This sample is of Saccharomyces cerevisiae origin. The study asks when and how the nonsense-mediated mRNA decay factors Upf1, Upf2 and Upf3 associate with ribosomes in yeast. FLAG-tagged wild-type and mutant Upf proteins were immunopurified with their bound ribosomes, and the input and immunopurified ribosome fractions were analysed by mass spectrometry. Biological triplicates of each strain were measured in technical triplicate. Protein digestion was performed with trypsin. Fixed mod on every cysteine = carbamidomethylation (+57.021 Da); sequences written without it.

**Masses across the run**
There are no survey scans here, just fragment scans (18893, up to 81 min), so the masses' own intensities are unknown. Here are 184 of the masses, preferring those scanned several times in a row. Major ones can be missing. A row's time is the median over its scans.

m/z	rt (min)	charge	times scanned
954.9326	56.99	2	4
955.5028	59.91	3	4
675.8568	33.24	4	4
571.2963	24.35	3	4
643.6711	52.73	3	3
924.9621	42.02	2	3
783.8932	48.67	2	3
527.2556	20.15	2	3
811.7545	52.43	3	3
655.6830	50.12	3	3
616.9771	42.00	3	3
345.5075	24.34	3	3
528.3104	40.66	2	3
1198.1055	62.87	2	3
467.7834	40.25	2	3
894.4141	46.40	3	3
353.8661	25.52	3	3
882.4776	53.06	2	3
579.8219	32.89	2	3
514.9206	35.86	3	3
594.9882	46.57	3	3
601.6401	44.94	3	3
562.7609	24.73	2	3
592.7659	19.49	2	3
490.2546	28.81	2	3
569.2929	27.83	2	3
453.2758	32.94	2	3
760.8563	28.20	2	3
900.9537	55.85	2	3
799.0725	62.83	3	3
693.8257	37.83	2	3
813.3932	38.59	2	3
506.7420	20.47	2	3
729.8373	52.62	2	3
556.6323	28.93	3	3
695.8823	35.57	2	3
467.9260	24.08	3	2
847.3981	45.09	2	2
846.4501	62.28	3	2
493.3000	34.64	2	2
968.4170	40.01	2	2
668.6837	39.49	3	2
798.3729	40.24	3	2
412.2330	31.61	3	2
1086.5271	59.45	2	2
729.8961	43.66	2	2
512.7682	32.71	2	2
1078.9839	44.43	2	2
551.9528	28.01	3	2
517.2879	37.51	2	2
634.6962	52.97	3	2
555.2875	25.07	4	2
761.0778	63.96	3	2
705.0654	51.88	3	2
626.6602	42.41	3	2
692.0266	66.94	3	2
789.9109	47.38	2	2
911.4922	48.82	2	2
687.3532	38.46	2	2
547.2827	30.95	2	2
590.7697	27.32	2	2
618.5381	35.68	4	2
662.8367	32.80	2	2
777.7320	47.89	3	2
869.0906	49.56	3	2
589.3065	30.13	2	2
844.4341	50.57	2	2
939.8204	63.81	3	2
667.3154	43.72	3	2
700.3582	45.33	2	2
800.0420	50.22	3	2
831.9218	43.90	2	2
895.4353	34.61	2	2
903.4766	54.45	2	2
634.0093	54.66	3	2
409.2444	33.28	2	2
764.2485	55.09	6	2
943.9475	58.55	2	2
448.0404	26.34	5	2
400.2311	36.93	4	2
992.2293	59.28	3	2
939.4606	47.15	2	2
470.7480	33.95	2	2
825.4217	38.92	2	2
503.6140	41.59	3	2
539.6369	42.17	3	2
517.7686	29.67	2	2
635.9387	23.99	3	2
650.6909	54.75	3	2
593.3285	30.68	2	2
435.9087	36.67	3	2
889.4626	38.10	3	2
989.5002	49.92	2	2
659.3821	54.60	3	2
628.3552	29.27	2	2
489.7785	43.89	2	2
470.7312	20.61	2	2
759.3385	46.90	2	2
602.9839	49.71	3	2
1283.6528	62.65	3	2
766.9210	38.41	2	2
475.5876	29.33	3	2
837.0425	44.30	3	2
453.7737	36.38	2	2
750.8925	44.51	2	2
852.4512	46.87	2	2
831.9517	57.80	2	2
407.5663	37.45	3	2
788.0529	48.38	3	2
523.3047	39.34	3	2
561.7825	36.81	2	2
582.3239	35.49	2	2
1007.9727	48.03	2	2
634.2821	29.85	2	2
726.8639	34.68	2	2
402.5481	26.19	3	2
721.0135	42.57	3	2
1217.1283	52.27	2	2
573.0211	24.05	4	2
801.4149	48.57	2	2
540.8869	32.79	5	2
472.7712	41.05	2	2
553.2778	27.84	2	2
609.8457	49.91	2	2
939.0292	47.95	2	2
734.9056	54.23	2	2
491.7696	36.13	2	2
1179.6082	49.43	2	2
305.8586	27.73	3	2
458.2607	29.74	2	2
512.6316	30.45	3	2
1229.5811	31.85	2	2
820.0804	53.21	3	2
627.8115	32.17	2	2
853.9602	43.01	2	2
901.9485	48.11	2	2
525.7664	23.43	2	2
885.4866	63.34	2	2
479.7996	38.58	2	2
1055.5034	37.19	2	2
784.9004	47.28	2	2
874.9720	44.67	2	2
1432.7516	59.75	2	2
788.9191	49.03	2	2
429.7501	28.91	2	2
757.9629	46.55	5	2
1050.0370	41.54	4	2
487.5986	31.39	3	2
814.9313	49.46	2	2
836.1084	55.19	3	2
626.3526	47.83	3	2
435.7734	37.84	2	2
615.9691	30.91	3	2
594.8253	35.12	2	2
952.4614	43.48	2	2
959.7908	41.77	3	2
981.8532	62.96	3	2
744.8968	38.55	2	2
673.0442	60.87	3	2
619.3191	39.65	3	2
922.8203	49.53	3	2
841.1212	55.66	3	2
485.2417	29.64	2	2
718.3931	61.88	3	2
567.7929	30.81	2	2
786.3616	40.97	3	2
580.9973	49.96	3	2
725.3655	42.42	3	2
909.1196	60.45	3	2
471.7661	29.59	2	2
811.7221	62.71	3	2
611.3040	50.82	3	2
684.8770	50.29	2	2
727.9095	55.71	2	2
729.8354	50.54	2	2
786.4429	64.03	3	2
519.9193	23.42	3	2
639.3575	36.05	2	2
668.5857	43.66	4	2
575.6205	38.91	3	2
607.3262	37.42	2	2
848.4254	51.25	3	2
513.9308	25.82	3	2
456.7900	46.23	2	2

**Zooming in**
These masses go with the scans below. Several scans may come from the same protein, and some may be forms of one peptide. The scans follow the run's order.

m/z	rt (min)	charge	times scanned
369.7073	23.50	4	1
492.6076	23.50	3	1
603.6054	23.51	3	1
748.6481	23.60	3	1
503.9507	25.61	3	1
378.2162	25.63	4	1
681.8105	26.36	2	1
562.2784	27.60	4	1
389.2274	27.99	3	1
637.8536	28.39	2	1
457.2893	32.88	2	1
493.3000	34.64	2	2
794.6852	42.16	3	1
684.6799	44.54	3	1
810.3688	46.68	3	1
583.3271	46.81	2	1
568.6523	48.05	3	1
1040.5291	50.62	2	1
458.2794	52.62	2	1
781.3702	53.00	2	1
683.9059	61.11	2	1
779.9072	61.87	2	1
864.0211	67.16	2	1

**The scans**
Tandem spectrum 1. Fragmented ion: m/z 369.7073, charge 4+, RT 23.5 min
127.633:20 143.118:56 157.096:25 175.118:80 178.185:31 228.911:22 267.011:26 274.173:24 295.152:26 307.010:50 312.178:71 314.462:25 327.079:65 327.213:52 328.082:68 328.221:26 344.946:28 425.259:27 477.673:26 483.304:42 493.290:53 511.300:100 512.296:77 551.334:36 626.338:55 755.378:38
Best candidate: GIRPSPLENSLHR
Confidence: 99%
Alternative assignments: none
From: High osmolarity signaling protein SHO1 (SHO1, P40073)
Interpreted peaks:
127.633 20 ?
143.118 56 a2
157.096 25 ?
175.118 80 y1
178.185 31 ?
228.911 22 ?
267.011 26 ?
274.173 24 ?
295.152 26 y2-NH3
307.010 50 ?
312.178 71 y2
314.462 25 ?
327.079 65 ?
327.213 52 b3
328.082 68 ?
328.221 26 ?
344.946 28 ?
425.259 27 y3
477.673 26 ?
483.304 42 a5
493.290 53 b5-H2O
511.300 100 b5
512.296 77 y4
551.334 36 ?
626.338 55 y5
755.378 38 y6

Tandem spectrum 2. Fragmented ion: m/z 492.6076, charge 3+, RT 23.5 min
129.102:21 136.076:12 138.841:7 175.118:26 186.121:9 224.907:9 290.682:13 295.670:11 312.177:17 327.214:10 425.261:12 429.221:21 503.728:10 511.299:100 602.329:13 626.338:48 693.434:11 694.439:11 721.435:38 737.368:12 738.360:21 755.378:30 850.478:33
The same neutral mass as scan 1, at another charge and at about the same time. The peaks in common include that scan's b3, b5, y1, y2, y3, y5 and y6.
Best candidate: GIRPSPLENSLHR
Confidence: 99%
Alternative assignments: none
From: High osmolarity signaling protein SHO1 (SHO1, P40073)
Interpreted peaks:
129.102 21 ?
136.076 12 ?
138.841 7 ?
175.118 26 y1
186.121 9 ?
224.907 9 ?
290.682 13 ?
295.670 11 b6-H2O^2
312.177 17 y2
327.214 10 b3
425.261 12 y3
429.221 21 ?
503.728 10 ?
511.299 100 b5
602.329 13 ?
626.338 48 y5
693.434 11 ?
694.439 11 ?
721.435 38 b7
737.368 12 y6-H2O
738.360 21 y6-NH3
755.378 30 y6
850.478 33 b8

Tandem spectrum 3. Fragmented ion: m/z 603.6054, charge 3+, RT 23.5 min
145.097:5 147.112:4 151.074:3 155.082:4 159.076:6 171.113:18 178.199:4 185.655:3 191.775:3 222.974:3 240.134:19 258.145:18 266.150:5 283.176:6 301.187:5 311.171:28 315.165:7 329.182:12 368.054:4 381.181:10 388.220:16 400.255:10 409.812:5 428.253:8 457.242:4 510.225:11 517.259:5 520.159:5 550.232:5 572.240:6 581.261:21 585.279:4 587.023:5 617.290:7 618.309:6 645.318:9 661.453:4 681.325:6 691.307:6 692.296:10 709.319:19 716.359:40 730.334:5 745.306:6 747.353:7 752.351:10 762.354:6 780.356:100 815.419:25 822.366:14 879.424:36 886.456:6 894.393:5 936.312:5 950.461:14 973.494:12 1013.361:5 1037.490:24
Best candidate: KEYPYAYM[Oxidation]EETPGSK
Confidence: 90%
Alternative assignments: none
From: Acetolactate synthase catalytic subunit, mitochondrial (ILV2, P07342)
Interpreted peaks:
145.097 5 ?
147.112 4 y1
151.074 3 ?
155.082 4 ?
159.076 6 ?
171.113 18 ?
178.199 4 ?
185.655 3 ?
191.775 3 ?
222.974 3 ?
240.134 19 b2-H2O
258.145 18 b2
266.150 5 ?
283.176 6 ?
301.187 5 ?
311.171 28 ?
315.165 7 ?
329.182 12 ?
368.054 4 ?
381.181 10 ?
388.220 16 y4
400.255 10 ?
409.812 5 ?
428.253 8 ?
457.242 4 ?
510.225 11 ?
517.259 5 ?
520.159 5 ?
550.232 5 ?
572.240 6 ?
581.261 21 ?
585.279 4 ?
587.023 5 ?
617.290 7 ?
618.309 6 y6
645.318 9 ?
661.453 4 ?
681.325 6 b5
691.307 6 ?
692.296 10 ?
709.319 19 ?
716.359 40 ?
730.334 5 y7-NH3
745.306 6 ?
747.353 7 y7
752.351 10 ?
762.354 6 ?
780.356 100 ?
815.419 25 ?
822.366 14 ?
879.424 36 ?
886.456 6 ?
894.393 5 y8
936.312 5 ?
950.461 14 ?
973.494 12 ?
1013.361 5 ?
1037.490 24 ?

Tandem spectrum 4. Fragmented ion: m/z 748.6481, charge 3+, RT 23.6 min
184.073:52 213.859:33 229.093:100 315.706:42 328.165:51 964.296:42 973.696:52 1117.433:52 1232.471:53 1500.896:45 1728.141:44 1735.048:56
Best candidate: NNVGLDGNDLDNDEDGSESHK
Confidence: 60%
Alternative assignments: anything else (40%)
From: Chromatin-remodeling ATPase INO80 (INO80, P53115), if the peptide is right
Interpreted peaks:
184.073 52 ?
213.859 33 ?
229.093 100 b2
315.706 42 ?
328.165 51 b3
964.296 42 ?
973.696 52 ?
1117.433 52 y10
1232.471 53 y11
1500.896 45 ?
1728.141 44 ?
1735.048 56 ?

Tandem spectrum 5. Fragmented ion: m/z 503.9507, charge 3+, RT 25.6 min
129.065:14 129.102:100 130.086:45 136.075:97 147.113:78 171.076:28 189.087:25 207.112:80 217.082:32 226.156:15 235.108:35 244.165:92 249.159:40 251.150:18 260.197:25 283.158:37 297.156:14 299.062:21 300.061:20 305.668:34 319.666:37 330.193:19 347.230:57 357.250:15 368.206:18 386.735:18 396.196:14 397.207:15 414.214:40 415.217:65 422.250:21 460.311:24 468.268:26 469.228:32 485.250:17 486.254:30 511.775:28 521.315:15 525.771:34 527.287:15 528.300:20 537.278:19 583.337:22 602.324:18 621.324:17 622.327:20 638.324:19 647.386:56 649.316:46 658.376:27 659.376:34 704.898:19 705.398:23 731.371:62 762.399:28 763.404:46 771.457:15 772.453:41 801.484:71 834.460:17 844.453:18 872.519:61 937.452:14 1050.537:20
Best candidate: TDKGVHAGGNLISLK
Confidence: 99%
Alternative assignments: none
From: tRNA pseudouridine synthase 1 (PUS1, Q12211)
Interpreted peaks:
129.065 14 ?
129.102 100 y1-H2O
130.086 45 y1-NH3
136.075 97 ?
147.113 78 y1
171.076 28 ?
189.087 25 a2
207.112 80 ?
217.082 32 b2
226.156 15 ?
235.108 35 ?
244.165 92 ?
249.159 40 ?
251.150 18 ?
260.197 25 y2
283.158 37 ?
297.156 14 ?
299.062 21 ?
300.061 20 ?
305.668 34 ?
319.666 37 b6^2
330.193 19 ?
347.230 57 y3
357.250 15 ?
368.206 18 ?
386.735 18 ?
396.196 14 ?
397.207 15 ?
414.214 40 ?
415.217 65 ?
422.250 21 int(KGVH)
460.311 24 y4
468.268 26 ?
469.228 32 b10^2
485.250 17 ?
486.254 30 ?
511.775 28 ?
521.315 15 ?
525.771 34 b11^2
527.287 15 ?
528.300 20 ?
537.278 19 ?
583.337 22 y12^2
602.324 18 ?
621.324 17 ?
622.327 20 ?
638.324 19 b6
647.386 56 y13^2
649.316 46 ?
658.376 27 ?
659.376 34 ?
704.898 19 y14^2
705.398 23 y14^2 iso1
731.371 62 ?
762.399 28 ?
763.404 46 ?
771.457 15 ?
772.453 41 ?
801.484 71 y8
834.460 17 ?
844.453 18 ?
872.519 61 y9
937.452 14 b10
1050.537 20 b11

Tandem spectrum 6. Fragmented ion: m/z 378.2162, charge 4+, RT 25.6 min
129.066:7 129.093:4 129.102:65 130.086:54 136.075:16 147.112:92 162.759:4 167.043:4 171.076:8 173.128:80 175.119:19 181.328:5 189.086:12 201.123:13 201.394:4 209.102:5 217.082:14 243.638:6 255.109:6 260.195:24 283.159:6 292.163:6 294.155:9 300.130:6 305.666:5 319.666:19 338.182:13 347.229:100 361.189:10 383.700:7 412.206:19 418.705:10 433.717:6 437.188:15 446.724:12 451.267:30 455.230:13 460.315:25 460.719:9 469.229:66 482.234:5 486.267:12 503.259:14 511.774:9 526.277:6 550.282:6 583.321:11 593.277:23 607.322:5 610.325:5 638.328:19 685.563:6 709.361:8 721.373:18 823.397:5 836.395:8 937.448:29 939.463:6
The same neutral mass as scan 5, in a different charge state and at about the same time. The peaks in common include scan 5's b6, b6^2, b10, b10^2, y1, y2, y3 and y4.
Best candidate: TDKGVHAGGNLISLK
Confidence: 99%
Alternative assignments: none
From: tRNA pseudouridine synthase 1 (PUS1, Q12211)
Interpreted peaks:
129.066 7 int(AG)
129.093 4 ?
129.102 65 y1-H2O
130.086 54 y1-NH3
136.075 16 ?
147.112 92 y1
162.759 4 ?
167.043 4 ?
171.076 8 ?
173.128 80 int(IS-CO)
175.119 19 ?
181.328 5 ?
189.086 12 a2
201.123 13 int(IS)
201.394 4 ?
209.102 5 int(HA)
217.082 14 b2
243.638 6 ?
255.109 6 ?
260.195 24 y2
283.159 6 ?
292.163 6 ?
294.155 9 int(GVH)
300.130 6 int(AGGN)
305.666 5 ?
319.666 19 b6^2
338.182 13 ?
347.229 100 y3
361.189 10 ?
383.700 7 b8^2
412.206 19 b9^2
418.705 10 ?
433.717 6 ?
437.188 15 ?
446.724 12 ?
451.267 30 ?
455.230 13 ?
460.315 25 y4
460.719 9 b10-NH3^2
469.229 66 b10^2
482.234 5 ?
486.267 12 ?
503.259 14 ?
511.774 9 ?
526.277 6 ?
550.282 6 ?
583.321 11 ?
593.277 23 ?
607.322 5 ?
610.325 5 ?
638.328 19 b6
685.563 6 ?
709.361 8 b7
721.373 18 ?
823.397 5 b9
836.395 8 ?
937.448 29 b10
939.463 6 ?

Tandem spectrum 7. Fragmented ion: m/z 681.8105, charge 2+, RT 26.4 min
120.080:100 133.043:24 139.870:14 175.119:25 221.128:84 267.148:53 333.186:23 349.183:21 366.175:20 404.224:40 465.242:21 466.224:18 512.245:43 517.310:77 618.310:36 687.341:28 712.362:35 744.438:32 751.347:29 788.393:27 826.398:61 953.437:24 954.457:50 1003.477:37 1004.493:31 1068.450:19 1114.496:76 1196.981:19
Best candidate: TFCQNSLYSSR
Confidence: 99%
Alternative assignments: none
From: U1 small nuclear ribonucleoprotein component PRP42 (PRP42, Q03776)
Interpreted peaks:
120.080 100 Imm-F
133.043 24 Imm-C(cam)
139.870 14 ?
175.119 25 y1
221.128 84 a2
267.148 53 ?
333.186 23 ?
349.183 21 y3
366.175 20 ?
404.224 40 ?
465.242 21 ?
466.224 18 ?
512.245 43 y4
517.310 77 ?
618.310 36 ?
687.341 28 ?
712.362 35 y6
744.438 32 ?
751.347 29 ?
788.393 27 ?
826.398 61 y7
953.437 24 ?
954.457 50 y8
1003.477 37 ?
1004.493 31 ?
1068.450 19 ?
1114.496 76 y9
1196.981 19 ?

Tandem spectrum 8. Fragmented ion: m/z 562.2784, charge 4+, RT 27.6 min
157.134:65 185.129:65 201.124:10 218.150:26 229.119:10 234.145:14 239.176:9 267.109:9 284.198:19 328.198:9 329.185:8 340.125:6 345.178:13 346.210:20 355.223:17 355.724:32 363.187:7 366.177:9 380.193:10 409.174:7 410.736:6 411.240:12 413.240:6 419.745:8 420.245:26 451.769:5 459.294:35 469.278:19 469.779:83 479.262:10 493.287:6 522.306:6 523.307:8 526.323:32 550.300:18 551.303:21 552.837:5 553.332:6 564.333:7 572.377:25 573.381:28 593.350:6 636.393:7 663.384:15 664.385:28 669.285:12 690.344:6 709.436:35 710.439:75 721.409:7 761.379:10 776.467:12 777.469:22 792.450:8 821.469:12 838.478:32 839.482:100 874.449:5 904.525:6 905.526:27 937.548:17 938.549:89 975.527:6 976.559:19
Best candidate: DIEESKTELPGVLDEDLESK
Confidence: 60%
Alternative assignments: anything else (40%)
From: tRNA pseudouridine synthase 1 (PUS1, Q12211), if the peptide is right
Interpreted peaks:
157.134 65 ?
185.129 65 ?
201.124 10 a2
218.150 26 ?
229.119 10 b2
234.145 14 y2
239.176 9 ?
267.109 9 ?
284.198 19 ?
328.198 9 ?
329.185 8 ?
340.125 6 ?
345.178 13 y3-H2O
346.210 20 ?
355.223 17 ?
355.724 32 ?
363.187 7 y3
366.177 9 ?
380.193 10 ?
409.174 7 ?
410.736 6 ?
411.240 12 ?
413.240 6 ?
419.745 8 ?
420.245 26 ?
451.769 5 ?
459.294 35 ?
469.278 19 ?
469.779 83 ?
479.262 10 ?
493.287 6 ?
522.306 6 ?
523.307 8 ?
526.323 32 ?
550.300 18 ?
551.303 21 ?
552.837 5 ?
553.332 6 ?
564.333 7 ?
572.377 25 ?
573.381 28 ?
593.350 6 ?
636.393 7 ?
663.384 15 ?
664.385 28 ?
669.285 12 ?
690.344 6 ?
709.436 35 ?
710.439 75 ?
721.409 7 ?
761.379 10 ?
776.467 12 ?
777.469 22 ?
792.450 8 ?
821.469 12 ?
838.478 32 ?
839.482 100 ?
874.449 5 ?
904.525 6 ?
905.526 27 ?
937.548 17 ?
938.549 89 ?
975.527 6 ?
976.559 19 ?

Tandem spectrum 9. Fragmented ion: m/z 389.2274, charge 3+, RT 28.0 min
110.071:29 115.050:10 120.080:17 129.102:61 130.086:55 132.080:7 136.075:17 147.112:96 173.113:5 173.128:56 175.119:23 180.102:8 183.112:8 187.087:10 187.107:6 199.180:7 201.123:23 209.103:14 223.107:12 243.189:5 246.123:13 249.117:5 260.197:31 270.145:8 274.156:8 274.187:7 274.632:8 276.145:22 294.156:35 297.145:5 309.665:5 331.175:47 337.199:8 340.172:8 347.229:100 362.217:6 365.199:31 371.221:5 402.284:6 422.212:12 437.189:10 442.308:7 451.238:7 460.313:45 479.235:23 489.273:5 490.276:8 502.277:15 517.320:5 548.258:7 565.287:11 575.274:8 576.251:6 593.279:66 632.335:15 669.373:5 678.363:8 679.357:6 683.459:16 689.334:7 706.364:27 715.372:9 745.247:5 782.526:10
Compared with scan 5, this peptide measures about 344.17 Da lighter. The peaks in common include scan 5's y1, y2, y3 and y4. Shifted by that mass, divided by the ion's charge: scan 5's b6 to 294.156 (b3 here), b10 to 593.279 (b7 here), b10^2 to 297.145 (b7^2 here), b11 to 706.364 (b8 here).
Best candidate: GVHAGGNLISLK
Confidence: 99%
Alternative assignments: none
From: tRNA pseudouridine synthase 1 (PUS1, Q12211)
Interpreted peaks:
110.071 29 Imm-H
115.050 10 int(GG)
120.080 17 ?
129.102 61 a2
130.086 55 y1-NH3
132.080 7 ?
136.075 17 ?
147.112 96 y1
173.113 5 ?
173.128 56 int(IS-CO)
175.119 23 ?
180.102 8 ?
183.112 8 int(IS-H2O)
187.087 10 ?
187.107 6 ?
199.180 7 ?
201.123 23 int(IS)
209.103 14 int(HA)
223.107 12 ?
243.189 5 ?
246.123 13 ?
249.117 5 ?
260.197 31 y2
270.145 8 ?
274.156 8 ?
274.187 7 ?
274.632 8 ?
276.145 22 b3-H2O
294.156 35 b3
297.145 5 b7^2
309.665 5 ?
331.175 47 ?
337.199 8 y10^3
340.172 8 ?
347.229 100 y3
362.217 6 ?
365.199 31 ?
371.221 5 ?
402.284 6 ?
422.212 12 b5
437.189 10 ?
442.308 7 ?
451.238 7 a6
460.313 45 y4
479.235 23 b6
489.273 5 ?
490.276 8 ?
502.277 15 ?
517.320 5 ?
548.258 7 ?
565.287 11 a7
575.274 8 ?
576.251 6 b7-NH3
593.279 66 b7
632.335 15 ?
669.373 5 ?
678.363 8 a8
679.357 6 ?
683.459 16 ?
689.334 7 b8-NH3
706.364 27 b8
715.372 9 ?
745.247 5 ?
782.526 10 ?

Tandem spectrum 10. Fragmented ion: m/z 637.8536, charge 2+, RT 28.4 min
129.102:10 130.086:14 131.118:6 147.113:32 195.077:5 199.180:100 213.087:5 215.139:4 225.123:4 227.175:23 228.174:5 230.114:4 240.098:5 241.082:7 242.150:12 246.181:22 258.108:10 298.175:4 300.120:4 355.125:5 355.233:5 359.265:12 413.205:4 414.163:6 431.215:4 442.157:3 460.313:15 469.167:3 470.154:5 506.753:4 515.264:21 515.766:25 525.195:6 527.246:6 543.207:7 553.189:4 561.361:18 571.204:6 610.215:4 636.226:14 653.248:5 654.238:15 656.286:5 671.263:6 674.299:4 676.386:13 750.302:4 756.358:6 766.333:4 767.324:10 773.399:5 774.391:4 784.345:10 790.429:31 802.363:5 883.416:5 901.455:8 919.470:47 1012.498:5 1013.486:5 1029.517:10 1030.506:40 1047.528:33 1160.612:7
Best candidate: unidentified

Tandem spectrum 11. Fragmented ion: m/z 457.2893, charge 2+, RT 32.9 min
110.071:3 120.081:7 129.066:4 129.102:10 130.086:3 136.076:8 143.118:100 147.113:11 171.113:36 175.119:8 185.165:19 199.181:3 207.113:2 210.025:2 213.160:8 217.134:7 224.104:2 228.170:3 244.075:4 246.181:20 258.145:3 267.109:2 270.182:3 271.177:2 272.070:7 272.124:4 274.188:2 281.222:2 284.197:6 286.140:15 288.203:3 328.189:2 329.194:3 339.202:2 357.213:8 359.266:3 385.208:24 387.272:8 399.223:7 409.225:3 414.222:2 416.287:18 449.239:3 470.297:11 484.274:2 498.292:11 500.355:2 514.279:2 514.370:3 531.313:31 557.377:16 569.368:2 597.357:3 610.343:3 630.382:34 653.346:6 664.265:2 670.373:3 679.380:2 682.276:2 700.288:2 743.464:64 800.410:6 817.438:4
Best candidate: AVLVDGIVK
Confidence: 99%
Alternative assignments: none
From: Putative uridine kinase DAS2 (DAS2, Q12084)
Interpreted peaks:
110.071 3 ?
120.081 7 ?
129.066 4 ?
129.102 10 y1-H2O
130.086 3 y1-NH3
136.076 8 ?
143.118 100 a2
147.113 11 y1
171.113 36 b2
175.119 8 ?
185.165 19 int(VL-CO)
199.181 3 ?
207.113 2 ?
210.025 2 ?
213.160 8 int(VL)
217.134 7 ?
224.104 2 ?
228.170 3 y2-H2O
244.075 4 ?
246.181 20 y2
258.145 3 ?
267.109 2 ?
270.182 3 int(GIV)
271.177 2 ?
272.070 7 ?
272.124 4 int(VDG)
274.188 2 ?
281.222 2 ?
284.197 6 b3
286.140 15 int(DGI)
288.203 3 ?
328.189 2 int(LVD)
329.194 3 ?
339.202 2 ?
357.213 8 ?
359.266 3 y3
385.208 24 int(LVDG)
387.272 8 ?
399.223 7 ?
409.225 3 ?
414.222 2 ?
416.287 18 y4
449.239 3 ?
470.297 11 a5
484.274 2 ?
498.292 11 b5
500.355 2 ?
514.279 2 ?
514.370 3 ?
531.313 31 y5
557.377 16 ?
569.368 2 ?
597.357 3 ?
610.343 3 ?
630.382 34 y6
653.346 6 ?
664.265 2 ?
670.373 3 ?
679.380 2 ?
682.276 2 ?
700.288 2 ?
743.464 64 y7
800.410 6 ?
817.438 4 ?
Likely also present: EHSTSTGIGLVLR, charge 3, m/z 457.25; its peaks: y1 175.119, b2 267.109, y2 288.203, y3 387.272, y4 500.355, y5 557.377, b7 700.288

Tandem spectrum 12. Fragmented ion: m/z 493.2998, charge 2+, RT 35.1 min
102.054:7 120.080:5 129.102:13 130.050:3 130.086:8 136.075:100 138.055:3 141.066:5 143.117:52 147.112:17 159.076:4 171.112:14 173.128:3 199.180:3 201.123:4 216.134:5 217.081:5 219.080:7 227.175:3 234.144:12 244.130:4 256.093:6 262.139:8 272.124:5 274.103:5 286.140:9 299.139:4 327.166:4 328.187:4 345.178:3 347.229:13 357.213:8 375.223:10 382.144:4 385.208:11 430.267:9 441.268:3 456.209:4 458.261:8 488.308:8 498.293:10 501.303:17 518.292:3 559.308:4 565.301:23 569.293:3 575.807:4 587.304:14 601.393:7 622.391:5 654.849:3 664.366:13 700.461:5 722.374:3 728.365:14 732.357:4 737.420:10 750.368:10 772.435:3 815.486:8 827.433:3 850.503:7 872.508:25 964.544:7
Best candidate: IGDVIIIDK
Confidence: 99%
Alternative assignments: none
From: ER-retained PMA1-suppressing protein 1 (EPS1, P40557)
Interpreted peaks:
102.054 7 ?
120.080 5 ?
129.102 13 y1-H2O
130.050 3 ?
130.086 8 y1-NH3
136.075 100 ?
138.055 3 ?
141.066 5 ?
143.117 52 a2
147.112 17 y1
159.076 4 ?
171.112 14 b2
173.128 3 ?
199.180 3 ?
201.123 4 ?
216.134 5 ?
217.081 5 ?
219.080 7 ?
227.175 3 ?
234.144 12 ?
244.130 4 y2-H2O
256.093 6 ?
262.139 8 y2
272.124 5 int(GDV)
274.103 5 ?
286.140 9 b3
299.139 4 ?
327.166 4 ?
328.187 4 int(DVI)
345.178 3 ?
347.229 13 ?
357.213 8 y3-H2O
375.223 10 y3
382.144 4 ?
385.208 11 b4
430.267 9 ?
441.268 3 int(DVII)
456.209 4 ?
458.261 8 ?
488.308 8 y4
498.293 10 b5
501.303 17 ?
518.292 3 ?
559.308 4 ?
565.301 23 ?
569.293 3 ?
575.807 4 ?
587.304 14 ?
601.393 7 y5
622.391 5 ?
654.849 3 ?
664.366 13 ?
700.461 5 y6
722.374 3 ?
728.365 14 ?
732.357 4 ?
737.420 10 ?
750.368 10 ?
772.435 3 ?
815.486 8 y7
827.433 3 ?
850.503 7 ?
872.508 25 y8
964.544 7 ?

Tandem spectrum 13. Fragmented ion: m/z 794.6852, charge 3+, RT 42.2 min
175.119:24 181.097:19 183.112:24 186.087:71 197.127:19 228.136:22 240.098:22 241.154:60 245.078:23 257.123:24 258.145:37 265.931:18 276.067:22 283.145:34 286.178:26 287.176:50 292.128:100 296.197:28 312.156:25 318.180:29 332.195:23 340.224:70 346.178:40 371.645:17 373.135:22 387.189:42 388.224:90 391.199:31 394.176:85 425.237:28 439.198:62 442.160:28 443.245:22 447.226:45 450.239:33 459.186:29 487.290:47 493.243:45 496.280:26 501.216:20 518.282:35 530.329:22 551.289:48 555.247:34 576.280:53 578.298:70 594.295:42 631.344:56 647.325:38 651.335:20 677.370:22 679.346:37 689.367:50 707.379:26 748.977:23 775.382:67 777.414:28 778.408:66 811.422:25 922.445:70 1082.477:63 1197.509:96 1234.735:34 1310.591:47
Best candidate: ANASDIQDEQLDCFEQLEEK
Confidence: 90%
Alternative assignments: none
From: Dolichyl-phosphate-mannose--protein mannosyltransferase 6 (PMT6, P42934)
Interpreted peaks:
175.119 24 ?
181.097 19 ?
183.112 24 ?
186.087 71 b2
197.127 19 ?
228.136 22 ?
240.098 22 b3-NH3
241.154 60 ?
245.078 23 ?
257.123 24 b3
258.145 37 y2-H2O
265.931 18 ?
276.067 22 ?
283.145 34 ?
286.178 26 ?
287.176 50 ?
292.128 100 ?
296.197 28 ?
312.156 25 ?
318.180 29 ?
332.195 23 ?
340.224 70 ?
346.178 40 ?
371.645 17 ?
373.135 22 int(QDE)
387.189 42 y3-H2O
388.224 90 ?
391.199 31 ?
394.176 85 ?
425.237 28 ?
439.198 62 ?
442.160 28 b5-NH3
443.245 22 ?
447.226 45 ?
450.239 33 ?
459.186 29 b5
487.290 47 ?
493.243 45 ?
496.280 26 ?
501.216 20 ?
518.282 35 y4
530.329 22 ?
551.289 48 ?
555.247 34 ?
576.280 53 ?
578.298 70 ?
594.295 42 ?
631.344 56 ?
647.325 38 ?
651.335 20 ?
677.370 22 ?
679.346 37 ?
689.367 50 ?
707.379 26 ?
748.977 23 ?
775.382 67 y6
777.414 28 ?
778.408 66 ?
811.422 25 ?
922.445 70 y7
1082.477 63 y8
1197.509 96 y9
1234.735 34 ?
1310.591 47 y10

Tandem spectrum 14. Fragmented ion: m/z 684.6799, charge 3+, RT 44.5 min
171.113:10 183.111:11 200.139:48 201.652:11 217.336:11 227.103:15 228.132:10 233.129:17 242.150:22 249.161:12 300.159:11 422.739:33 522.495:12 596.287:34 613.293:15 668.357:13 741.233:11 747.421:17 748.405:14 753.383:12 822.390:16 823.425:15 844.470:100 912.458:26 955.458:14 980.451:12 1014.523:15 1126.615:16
Best candidate: HVMLDPETGLDPPNFTLR
Confidence: 90%
Alternative assignments: none
From: Phospholipid:diacylglycerol acyltransferase (LRO1, P40345)
Interpreted peaks:
171.113 10 ?
183.111 11 ?
200.139 48 ?
201.652 11 ?
217.336 11 ?
227.103 15 ?
228.132 10 ?
233.129 17 ?
242.150 22 ?
249.161 12 ?
300.159 11 ?
422.739 33 y7^2
522.495 12 ?
596.287 34 b5
613.293 15 ?
668.357 13 ?
741.233 11 ?
747.421 17 y6
748.405 14 ?
753.383 12 ?
822.390 16 b7
823.425 15 ?
844.470 100 y7
912.458 26 ?
955.458 14 ?
980.451 12 b9
1014.523 15 ?
1126.615 16 ?

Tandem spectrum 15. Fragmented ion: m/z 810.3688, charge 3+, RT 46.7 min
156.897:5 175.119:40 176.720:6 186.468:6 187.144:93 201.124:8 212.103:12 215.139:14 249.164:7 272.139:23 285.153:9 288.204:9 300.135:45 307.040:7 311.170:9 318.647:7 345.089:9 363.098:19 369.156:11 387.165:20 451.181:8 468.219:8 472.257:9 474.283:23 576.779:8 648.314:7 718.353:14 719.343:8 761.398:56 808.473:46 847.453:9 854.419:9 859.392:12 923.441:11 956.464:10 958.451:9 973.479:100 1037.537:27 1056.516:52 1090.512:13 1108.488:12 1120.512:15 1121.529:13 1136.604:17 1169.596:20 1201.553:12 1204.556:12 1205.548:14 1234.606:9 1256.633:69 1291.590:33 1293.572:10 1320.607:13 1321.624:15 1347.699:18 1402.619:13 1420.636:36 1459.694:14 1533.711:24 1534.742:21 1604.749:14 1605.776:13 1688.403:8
Best candidate: TLCSDFTALESNDEKEDWLR
Confidence: 99%
Alternative assignments: none
From: THO complex subunit 2 (THO2, P53552)
Interpreted peaks:
156.897 5 ?
175.119 40 y1
176.720 6 ?
186.468 6 ?
187.144 93 a2
201.124 8 ?
212.103 12 ?
215.139 14 b2
249.164 7 ?
272.139 23 ?
285.153 9 ?
288.204 9 y2
300.135 45 ?
307.040 7 ?
311.170 9 ?
318.647 7 ?
345.089 9 ?
363.098 19 int(CSD)
369.156 11 ?
387.165 20 ?
451.181 8 int(SDFT)
468.219 8 ?
472.257 9 ?
474.283 23 y3
576.779 8 ?
648.314 7 ?
718.353 14 y5
719.343 8 ?
761.398 56 ?
808.473 46 ?
847.453 9 ?
854.419 9 ?
859.392 12 ?
923.441 11 ?
956.464 10 ?
958.451 9 y7-NH3
973.479 100 ?
1037.537 27 ?
1056.516 52 ?
1090.512 13 y8
1108.488 12 ?
1120.512 15 b10-H2O
1121.529 13 ?
1136.604 17 ?
1169.596 20 ?
1201.553 12 ?
1204.556 12 y9
1205.548 14 ?
1234.606 9 ?
1256.633 69 ?
1291.590 33 y10
1293.572 10 ?
1320.607 13 ?
1321.624 15 ?
1347.699 18 ?
1402.619 13 y11-H2O
1420.636 36 y11
1459.694 14 ?
1533.711 24 y12
1534.742 21 ?
1604.749 14 y13
1605.776 13 ?
1688.403 8 ?
Likely also present: ATTPNVNDPIYFLR, charge 2, m/z 810.92; its peaks: y6 808.473, y8 1037.537, y9 1136.604, y11 1347.699

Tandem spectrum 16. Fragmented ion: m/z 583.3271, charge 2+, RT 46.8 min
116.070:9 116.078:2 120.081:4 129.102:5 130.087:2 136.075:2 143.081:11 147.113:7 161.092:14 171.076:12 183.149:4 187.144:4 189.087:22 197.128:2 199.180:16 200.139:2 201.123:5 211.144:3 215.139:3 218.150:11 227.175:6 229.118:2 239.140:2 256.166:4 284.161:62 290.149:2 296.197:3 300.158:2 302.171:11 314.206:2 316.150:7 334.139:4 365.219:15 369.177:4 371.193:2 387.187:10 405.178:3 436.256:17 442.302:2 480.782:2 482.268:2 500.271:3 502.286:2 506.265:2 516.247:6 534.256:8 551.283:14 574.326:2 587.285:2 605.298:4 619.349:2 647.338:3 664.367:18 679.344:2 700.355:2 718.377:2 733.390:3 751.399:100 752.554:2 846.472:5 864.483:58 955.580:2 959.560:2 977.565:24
Best candidate: STLLSLDAFAK
Confidence: 99%
Alternative assignments: none
From: ER-derived vesicles protein ERV46 (ERV46, P39727)
Interpreted peaks:
116.070 9 ?
116.078 2 ?
120.081 4 Imm-F
129.102 5 y1-H2O
130.087 2 y1-NH3
136.075 2 ?
143.081 11 ?
147.113 7 y1
161.092 14 a2
171.076 12 b2-H2O
183.149 4 ?
187.144 4 int(TL-CO)
189.087 22 b2
197.128 2 int(TL-H2O)
199.180 16 int(LL-CO)
200.139 2 y2-H2O
201.123 5 y2-NH3
211.144 3 ?
215.139 3 int(TL)
218.150 11 y2
227.175 6 int(LL)
229.118 2 int(LD)
239.140 2 ?
256.166 4 ?
284.161 62 b3-H2O
290.149 2 int(AFA)
296.197 3 int(LLS-H2O)
300.158 2 int(LDA)
302.171 11 b3
314.206 2 int(LLS)
316.150 7 int(SLD)
334.139 4 int(DAF)
365.219 15 y3
369.177 4 ?
371.193 2 ?
387.187 10 int(SLDA)
405.178 3 int(DAFA)
436.256 17 y4
442.302 2 ?
480.782 2 ?
482.268 2 ?
500.271 3 ?
502.286 2 b5
506.265 2 ?
516.247 6 ?
534.256 8 y5-NH3
551.283 14 y5
574.326 2 precursor-H2O^2
587.285 2 ?
605.298 4 ?
619.349 2 ?
647.338 3 y6-NH3
664.367 18 y6
679.344 2 ?
700.355 2 ?
718.377 2 ?
733.390 3 y7-H2O
751.399 100 y7
752.554 2 ?
846.472 5 y8-H2O
864.483 58 y8
955.580 2 ?
959.560 2 y9-H2O
977.565 24 y9

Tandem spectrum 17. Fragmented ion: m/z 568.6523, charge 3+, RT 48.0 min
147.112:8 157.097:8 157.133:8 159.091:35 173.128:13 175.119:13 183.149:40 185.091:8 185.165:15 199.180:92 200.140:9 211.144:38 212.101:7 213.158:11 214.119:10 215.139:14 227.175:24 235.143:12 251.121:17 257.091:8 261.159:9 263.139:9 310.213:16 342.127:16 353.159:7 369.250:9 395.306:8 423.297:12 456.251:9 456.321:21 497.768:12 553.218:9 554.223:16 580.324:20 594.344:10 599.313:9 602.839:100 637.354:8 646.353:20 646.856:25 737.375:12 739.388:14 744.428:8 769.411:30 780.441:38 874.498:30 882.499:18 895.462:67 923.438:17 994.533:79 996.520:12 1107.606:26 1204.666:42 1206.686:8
Best candidate: IIWSPIVDSLYNKR
Confidence: 99%
Alternative assignments: none
From: Uncharacterized membrane protein YBR220C (YBR220C, P38318)
Interpreted peaks:
147.112 8 ?
157.097 8 int(SP-CO)
157.133 8 ?
159.091 35 Imm-W
173.128 13 ?
175.119 13 y1
183.149 40 int(PI-CO)
185.091 8 int(SP)
185.165 15 int(IV-CO)
199.180 92 a2
200.140 9 ?
211.144 38 int(PI)
212.101 7 ?
213.158 11 int(IV)
214.119 10 ?
215.139 14 ?
227.175 24 b2
235.143 12 ?
251.121 17 ?
257.091 8 ?
261.159 9 ?
263.139 9 ?
310.213 16 int(PIV)
342.127 16 ?
353.159 7 ?
369.250 9 ?
395.306 8 ?
423.297 12 ?
456.251 9 ?
456.321 21 ?
497.768 12 y8^2
553.218 9 ?
554.223 16 ?
580.324 20 y4
594.344 10 ?
599.313 9 ?
602.839 100 y10^2
637.354 8 y11-H2O^2
646.353 20 y11^2
646.856 25 y11^2 iso1
737.375 12 ?
739.388 14 y12^2
744.428 8 ?
769.411 30 ?
780.441 38 y6
874.498 30 ?
882.499 18 ?
895.462 67 y7
923.438 17 ?
994.533 79 y8
996.520 12 ?
1107.606 26 y9
1204.666 42 y10
1206.686 8 ?

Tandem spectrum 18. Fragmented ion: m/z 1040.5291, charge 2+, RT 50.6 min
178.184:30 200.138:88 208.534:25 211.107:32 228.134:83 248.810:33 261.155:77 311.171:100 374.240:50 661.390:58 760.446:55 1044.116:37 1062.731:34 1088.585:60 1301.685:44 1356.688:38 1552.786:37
Best candidate: NLTYGTENVNDVVSSLINK
Confidence: 90%
Alternative assignments: none
From: Heme-responsive zinc finger transcription factor HAP1 (HAP1, P0CE41)
Interpreted peaks:
178.184 30 ?
200.138 88 a2
208.534 25 ?
211.107 32 b2-NH3
228.134 83 b2
248.810 33 ?
261.155 77 y2
311.171 100 b3-H2O
374.240 50 y3
661.390 58 y6
760.446 55 y7
1044.116 37 ?
1062.731 34 ?
1088.585 60 y10
1301.685 44 y12
1356.688 38 ?
1552.786 37 ?

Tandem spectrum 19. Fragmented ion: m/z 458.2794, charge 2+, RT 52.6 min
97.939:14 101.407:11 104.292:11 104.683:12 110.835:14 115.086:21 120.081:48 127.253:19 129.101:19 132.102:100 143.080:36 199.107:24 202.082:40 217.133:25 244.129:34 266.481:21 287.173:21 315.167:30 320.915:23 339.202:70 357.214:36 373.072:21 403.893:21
Best candidate: AATLISNIL
Confidence: 99%
Alternative assignments: none
From: Dynamin-related protein DNM1 (DNM1, P54861)
Interpreted peaks:
97.939 14 ?
101.407 11 ?
104.292 11 ?
104.683 12 ?
110.835 14 ?
115.086 21 a2
120.081 48 ?
127.253 19 ?
129.101 19 ?
132.102 100 y1
143.080 36 b2
199.107 24 ?
202.082 40 int(SN)
217.133 25 ?
244.129 34 b3
266.481 21 ?
287.173 21 ?
315.167 30 int(ISN)
320.915 23 ?
339.202 70 b4-H2O
357.214 36 b4
373.072 21 ?
403.893 21 ?

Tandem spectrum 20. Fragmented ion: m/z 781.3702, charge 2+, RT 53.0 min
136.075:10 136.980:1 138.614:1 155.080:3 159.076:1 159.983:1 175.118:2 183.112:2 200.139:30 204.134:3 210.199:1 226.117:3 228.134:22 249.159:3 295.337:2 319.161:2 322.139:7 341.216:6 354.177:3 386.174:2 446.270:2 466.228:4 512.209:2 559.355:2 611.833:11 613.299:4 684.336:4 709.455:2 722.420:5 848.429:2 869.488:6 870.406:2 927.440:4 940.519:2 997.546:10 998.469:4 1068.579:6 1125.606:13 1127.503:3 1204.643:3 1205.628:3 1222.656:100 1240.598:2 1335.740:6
Best candidate: SAYLEAGWAFFDGK
Confidence: 99%
Alternative assignments: none
From: ER-derived vesicles protein ERV46 (ERV46, P39727)
Interpreted peaks:
136.075 10 Imm-Y
136.980 1 ?
138.614 1 ?
155.080 3 ?
159.076 1 b2
159.983 1 ?
175.118 2 ?
183.112 2 ?
200.139 30 ?
204.134 3 y2
210.199 1 ?
226.117 3 ?
228.134 22 ?
249.159 3 ?
295.337 2 ?
319.161 2 y3
322.139 7 b3
341.216 6 ?
354.177 3 ?
386.174 2 ?
446.270 2 ?
466.228 4 y4
512.209 2 ?
559.355 2 ?
611.833 11 ?
613.299 4 y5
684.336 4 y6
709.455 2 ?
722.420 5 ?
848.429 2 ?
869.488 6 ?
870.406 2 y7
927.440 4 y8
940.519 2 ?
997.546 10 ?
998.469 4 y9
1068.579 6 ?
1125.606 13 ?
1127.503 3 y10
1204.643 3 ?
1205.628 3 ?
1222.656 100 ?
1240.598 2 y11
1335.740 6 ?

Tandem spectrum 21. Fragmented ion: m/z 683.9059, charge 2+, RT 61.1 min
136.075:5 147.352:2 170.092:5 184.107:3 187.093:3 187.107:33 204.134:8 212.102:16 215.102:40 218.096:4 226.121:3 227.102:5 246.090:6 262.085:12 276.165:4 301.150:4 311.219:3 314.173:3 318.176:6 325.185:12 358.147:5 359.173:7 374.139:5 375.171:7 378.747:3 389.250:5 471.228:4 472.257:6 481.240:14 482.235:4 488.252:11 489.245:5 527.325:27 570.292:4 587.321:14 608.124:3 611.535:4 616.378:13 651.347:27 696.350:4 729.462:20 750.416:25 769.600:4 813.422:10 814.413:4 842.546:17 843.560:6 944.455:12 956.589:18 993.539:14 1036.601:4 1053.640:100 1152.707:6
Best candidate: DVVPNLLNLLTR
Confidence: 99%
Alternative assignments: none
From: Importin subunit beta-1 (KAP95, Q06142)
Interpreted peaks:
136.075 5 ?
147.352 2 ?
170.092 5 ?
184.107 3 int(PN-CO)
187.093 3 ?
187.107 33 a2
204.134 8 ?
212.102 16 int(PN)
215.102 40 b2
218.096 4 ?
226.121 3 ?
227.102 5 ?
246.090 6 ?
262.085 12 ?
276.165 4 y2
301.150 4 ?
311.219 3 ?
314.173 3 b3
318.176 6 ?
325.185 12 int(PNL)
358.147 5 ?
359.173 7 ?
374.139 5 ?
375.171 7 ?
378.747 3 ?
389.250 5 y3
471.228 4 ?
472.257 6 ?
481.240 14 ?
482.235 4 ?
488.252 11 ?
489.245 5 ?
527.325 27 y9^2
570.292 4 ?
587.321 14 ?
608.124 3 ?
611.535 4 ?
616.378 13 y5
651.347 27 ?
696.350 4 ?
729.462 20 y6
750.416 25 ?
769.600 4 ?
813.422 10 ?
814.413 4 ?
842.546 17 y7
843.560 6 ?
944.455 12 ?
956.589 18 y8
993.539 14 ?
1036.601 4 ?
1053.640 100 y9
1152.707 6 y10

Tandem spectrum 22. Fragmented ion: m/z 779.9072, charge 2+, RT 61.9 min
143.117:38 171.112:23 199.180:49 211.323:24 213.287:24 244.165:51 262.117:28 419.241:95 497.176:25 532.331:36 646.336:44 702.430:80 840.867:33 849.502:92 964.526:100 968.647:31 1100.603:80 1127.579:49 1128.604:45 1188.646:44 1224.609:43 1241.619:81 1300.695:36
Best candidate: GLFNYDFGLLPFR
Confidence: 99%
Alternative assignments: none
From: Diacylglycerol O-acyltransferase 1 (DGA1, Q08650)
Interpreted peaks:
143.117 38 a2
171.112 23 b2
199.180 49 ?
211.323 24 ?
213.287 24 ?
244.165 51 ?
262.117 28 int(FN)
419.241 95 y3
497.176 25 ?
532.331 36 y4
646.336 44 ?
702.430 80 y6
840.867 33 ?
849.502 92 y7
964.526 100 y8
968.647 31 ?
1100.603 80 ?
1127.579 49 y9
1128.604 45 ?
1188.646 44 ?
1224.609 43 y10-NH3
1241.619 81 y10
1300.695 36 ?

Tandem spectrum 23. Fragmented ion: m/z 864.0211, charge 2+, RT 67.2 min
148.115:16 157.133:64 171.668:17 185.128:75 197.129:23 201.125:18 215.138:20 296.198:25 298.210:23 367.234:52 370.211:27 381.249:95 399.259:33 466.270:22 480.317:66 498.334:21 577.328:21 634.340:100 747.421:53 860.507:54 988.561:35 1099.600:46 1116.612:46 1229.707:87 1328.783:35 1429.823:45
Best candidate: AIITVLQQLLGSTIEK
Confidence: 99%
Alternative assignments: none
From: Structural protein MDM1 (MDM1, Q01846)
Interpreted peaks:
148.115 16 ?
157.133 64 a2
171.668 17 ?
185.128 75 b2
197.129 23 int(IT-H2O)
201.125 18 int(TV)
215.138 20 int(IT)
296.198 25 ?
298.210 23 b3
367.234 52 ?
370.211 27 int(LQQ)
381.249 95 b4-H2O
399.259 33 b4
466.270 22 ?
480.317 66 b5-H2O
498.334 21 b5
577.328 21 y5
634.340 100 y6
747.421 53 y7
860.507 54 y8
988.561 35 y9
1099.600 46 y10-NH3
1116.612 46 y10
1229.707 87 y11
1328.783 35 y12
1429.823 45 y13

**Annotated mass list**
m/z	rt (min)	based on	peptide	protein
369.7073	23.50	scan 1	GIRPSPLENSLHR	SHO1
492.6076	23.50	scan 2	GIRPSPLENSLHR	SHO1
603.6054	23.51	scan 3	KEYPYAYM[Oxidation]EETPGSK	ILV2
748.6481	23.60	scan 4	NNVGLDGNDLDNDEDGSESHK (uncertain)	INO80, if the peptide is right
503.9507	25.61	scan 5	TDKGVHAGGNLISLK	PUS1
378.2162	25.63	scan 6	TDKGVHAGGNLISLK	PUS1
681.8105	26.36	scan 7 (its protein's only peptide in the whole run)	TFCQNSLYSSR	PRP42 (rests on one peptide)
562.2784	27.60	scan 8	DIEESKTELPGVLDEDLESK (uncertain)	PUS1, if the peptide is right
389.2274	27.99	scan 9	GVHAGGNLISLK	PUS1
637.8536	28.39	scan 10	not assigned	-
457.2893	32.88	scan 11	AVLVDGIVK	DAS2
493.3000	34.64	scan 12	IGDVIIIDK	EPS1
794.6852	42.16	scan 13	ANASDIQDEQLDCFEQLEEK	PMT6
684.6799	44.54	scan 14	HVMLDPETGLDPPNFTLR	LRO1
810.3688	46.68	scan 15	TLCSDFTALESNDEKEDWLR	THO2
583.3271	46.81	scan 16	STLLSLDAFAK	ERV46
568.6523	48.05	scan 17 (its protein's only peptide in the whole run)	IIWSPIVDSLYNKR	YBR220C (rests on one peptide)
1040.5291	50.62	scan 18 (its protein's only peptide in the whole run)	NLTYGTENVNDVVSSLINK	HAP1 (rests on one peptide)
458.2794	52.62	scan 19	AATLISNIL	DNM1
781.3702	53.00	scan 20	SAYLEAGWAFFDGK	ERV46
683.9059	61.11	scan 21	DVVPNLLNLLTR	KAP95
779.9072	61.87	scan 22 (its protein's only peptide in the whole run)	GLFNYDFGLLPFR	DGA1 (rests on one peptide)
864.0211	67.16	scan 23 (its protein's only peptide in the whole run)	AIITVLQQLLGSTIEK	MDM1 (rests on one peptide)

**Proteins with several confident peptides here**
- Scans 5, 6 and 9: 2 peptides of tRNA pseudouridine synthase 1 (PUS1, Q12211). These scans cover residues 133-147 of its 544 residues. Scan 8 may belong here too.
- Scans 16 and 20: 2 peptides of ER-derived vesicles protein ERV46 (ERV46, P39727). These scans cover residues 4-14 and 171-184 of its 415 residues.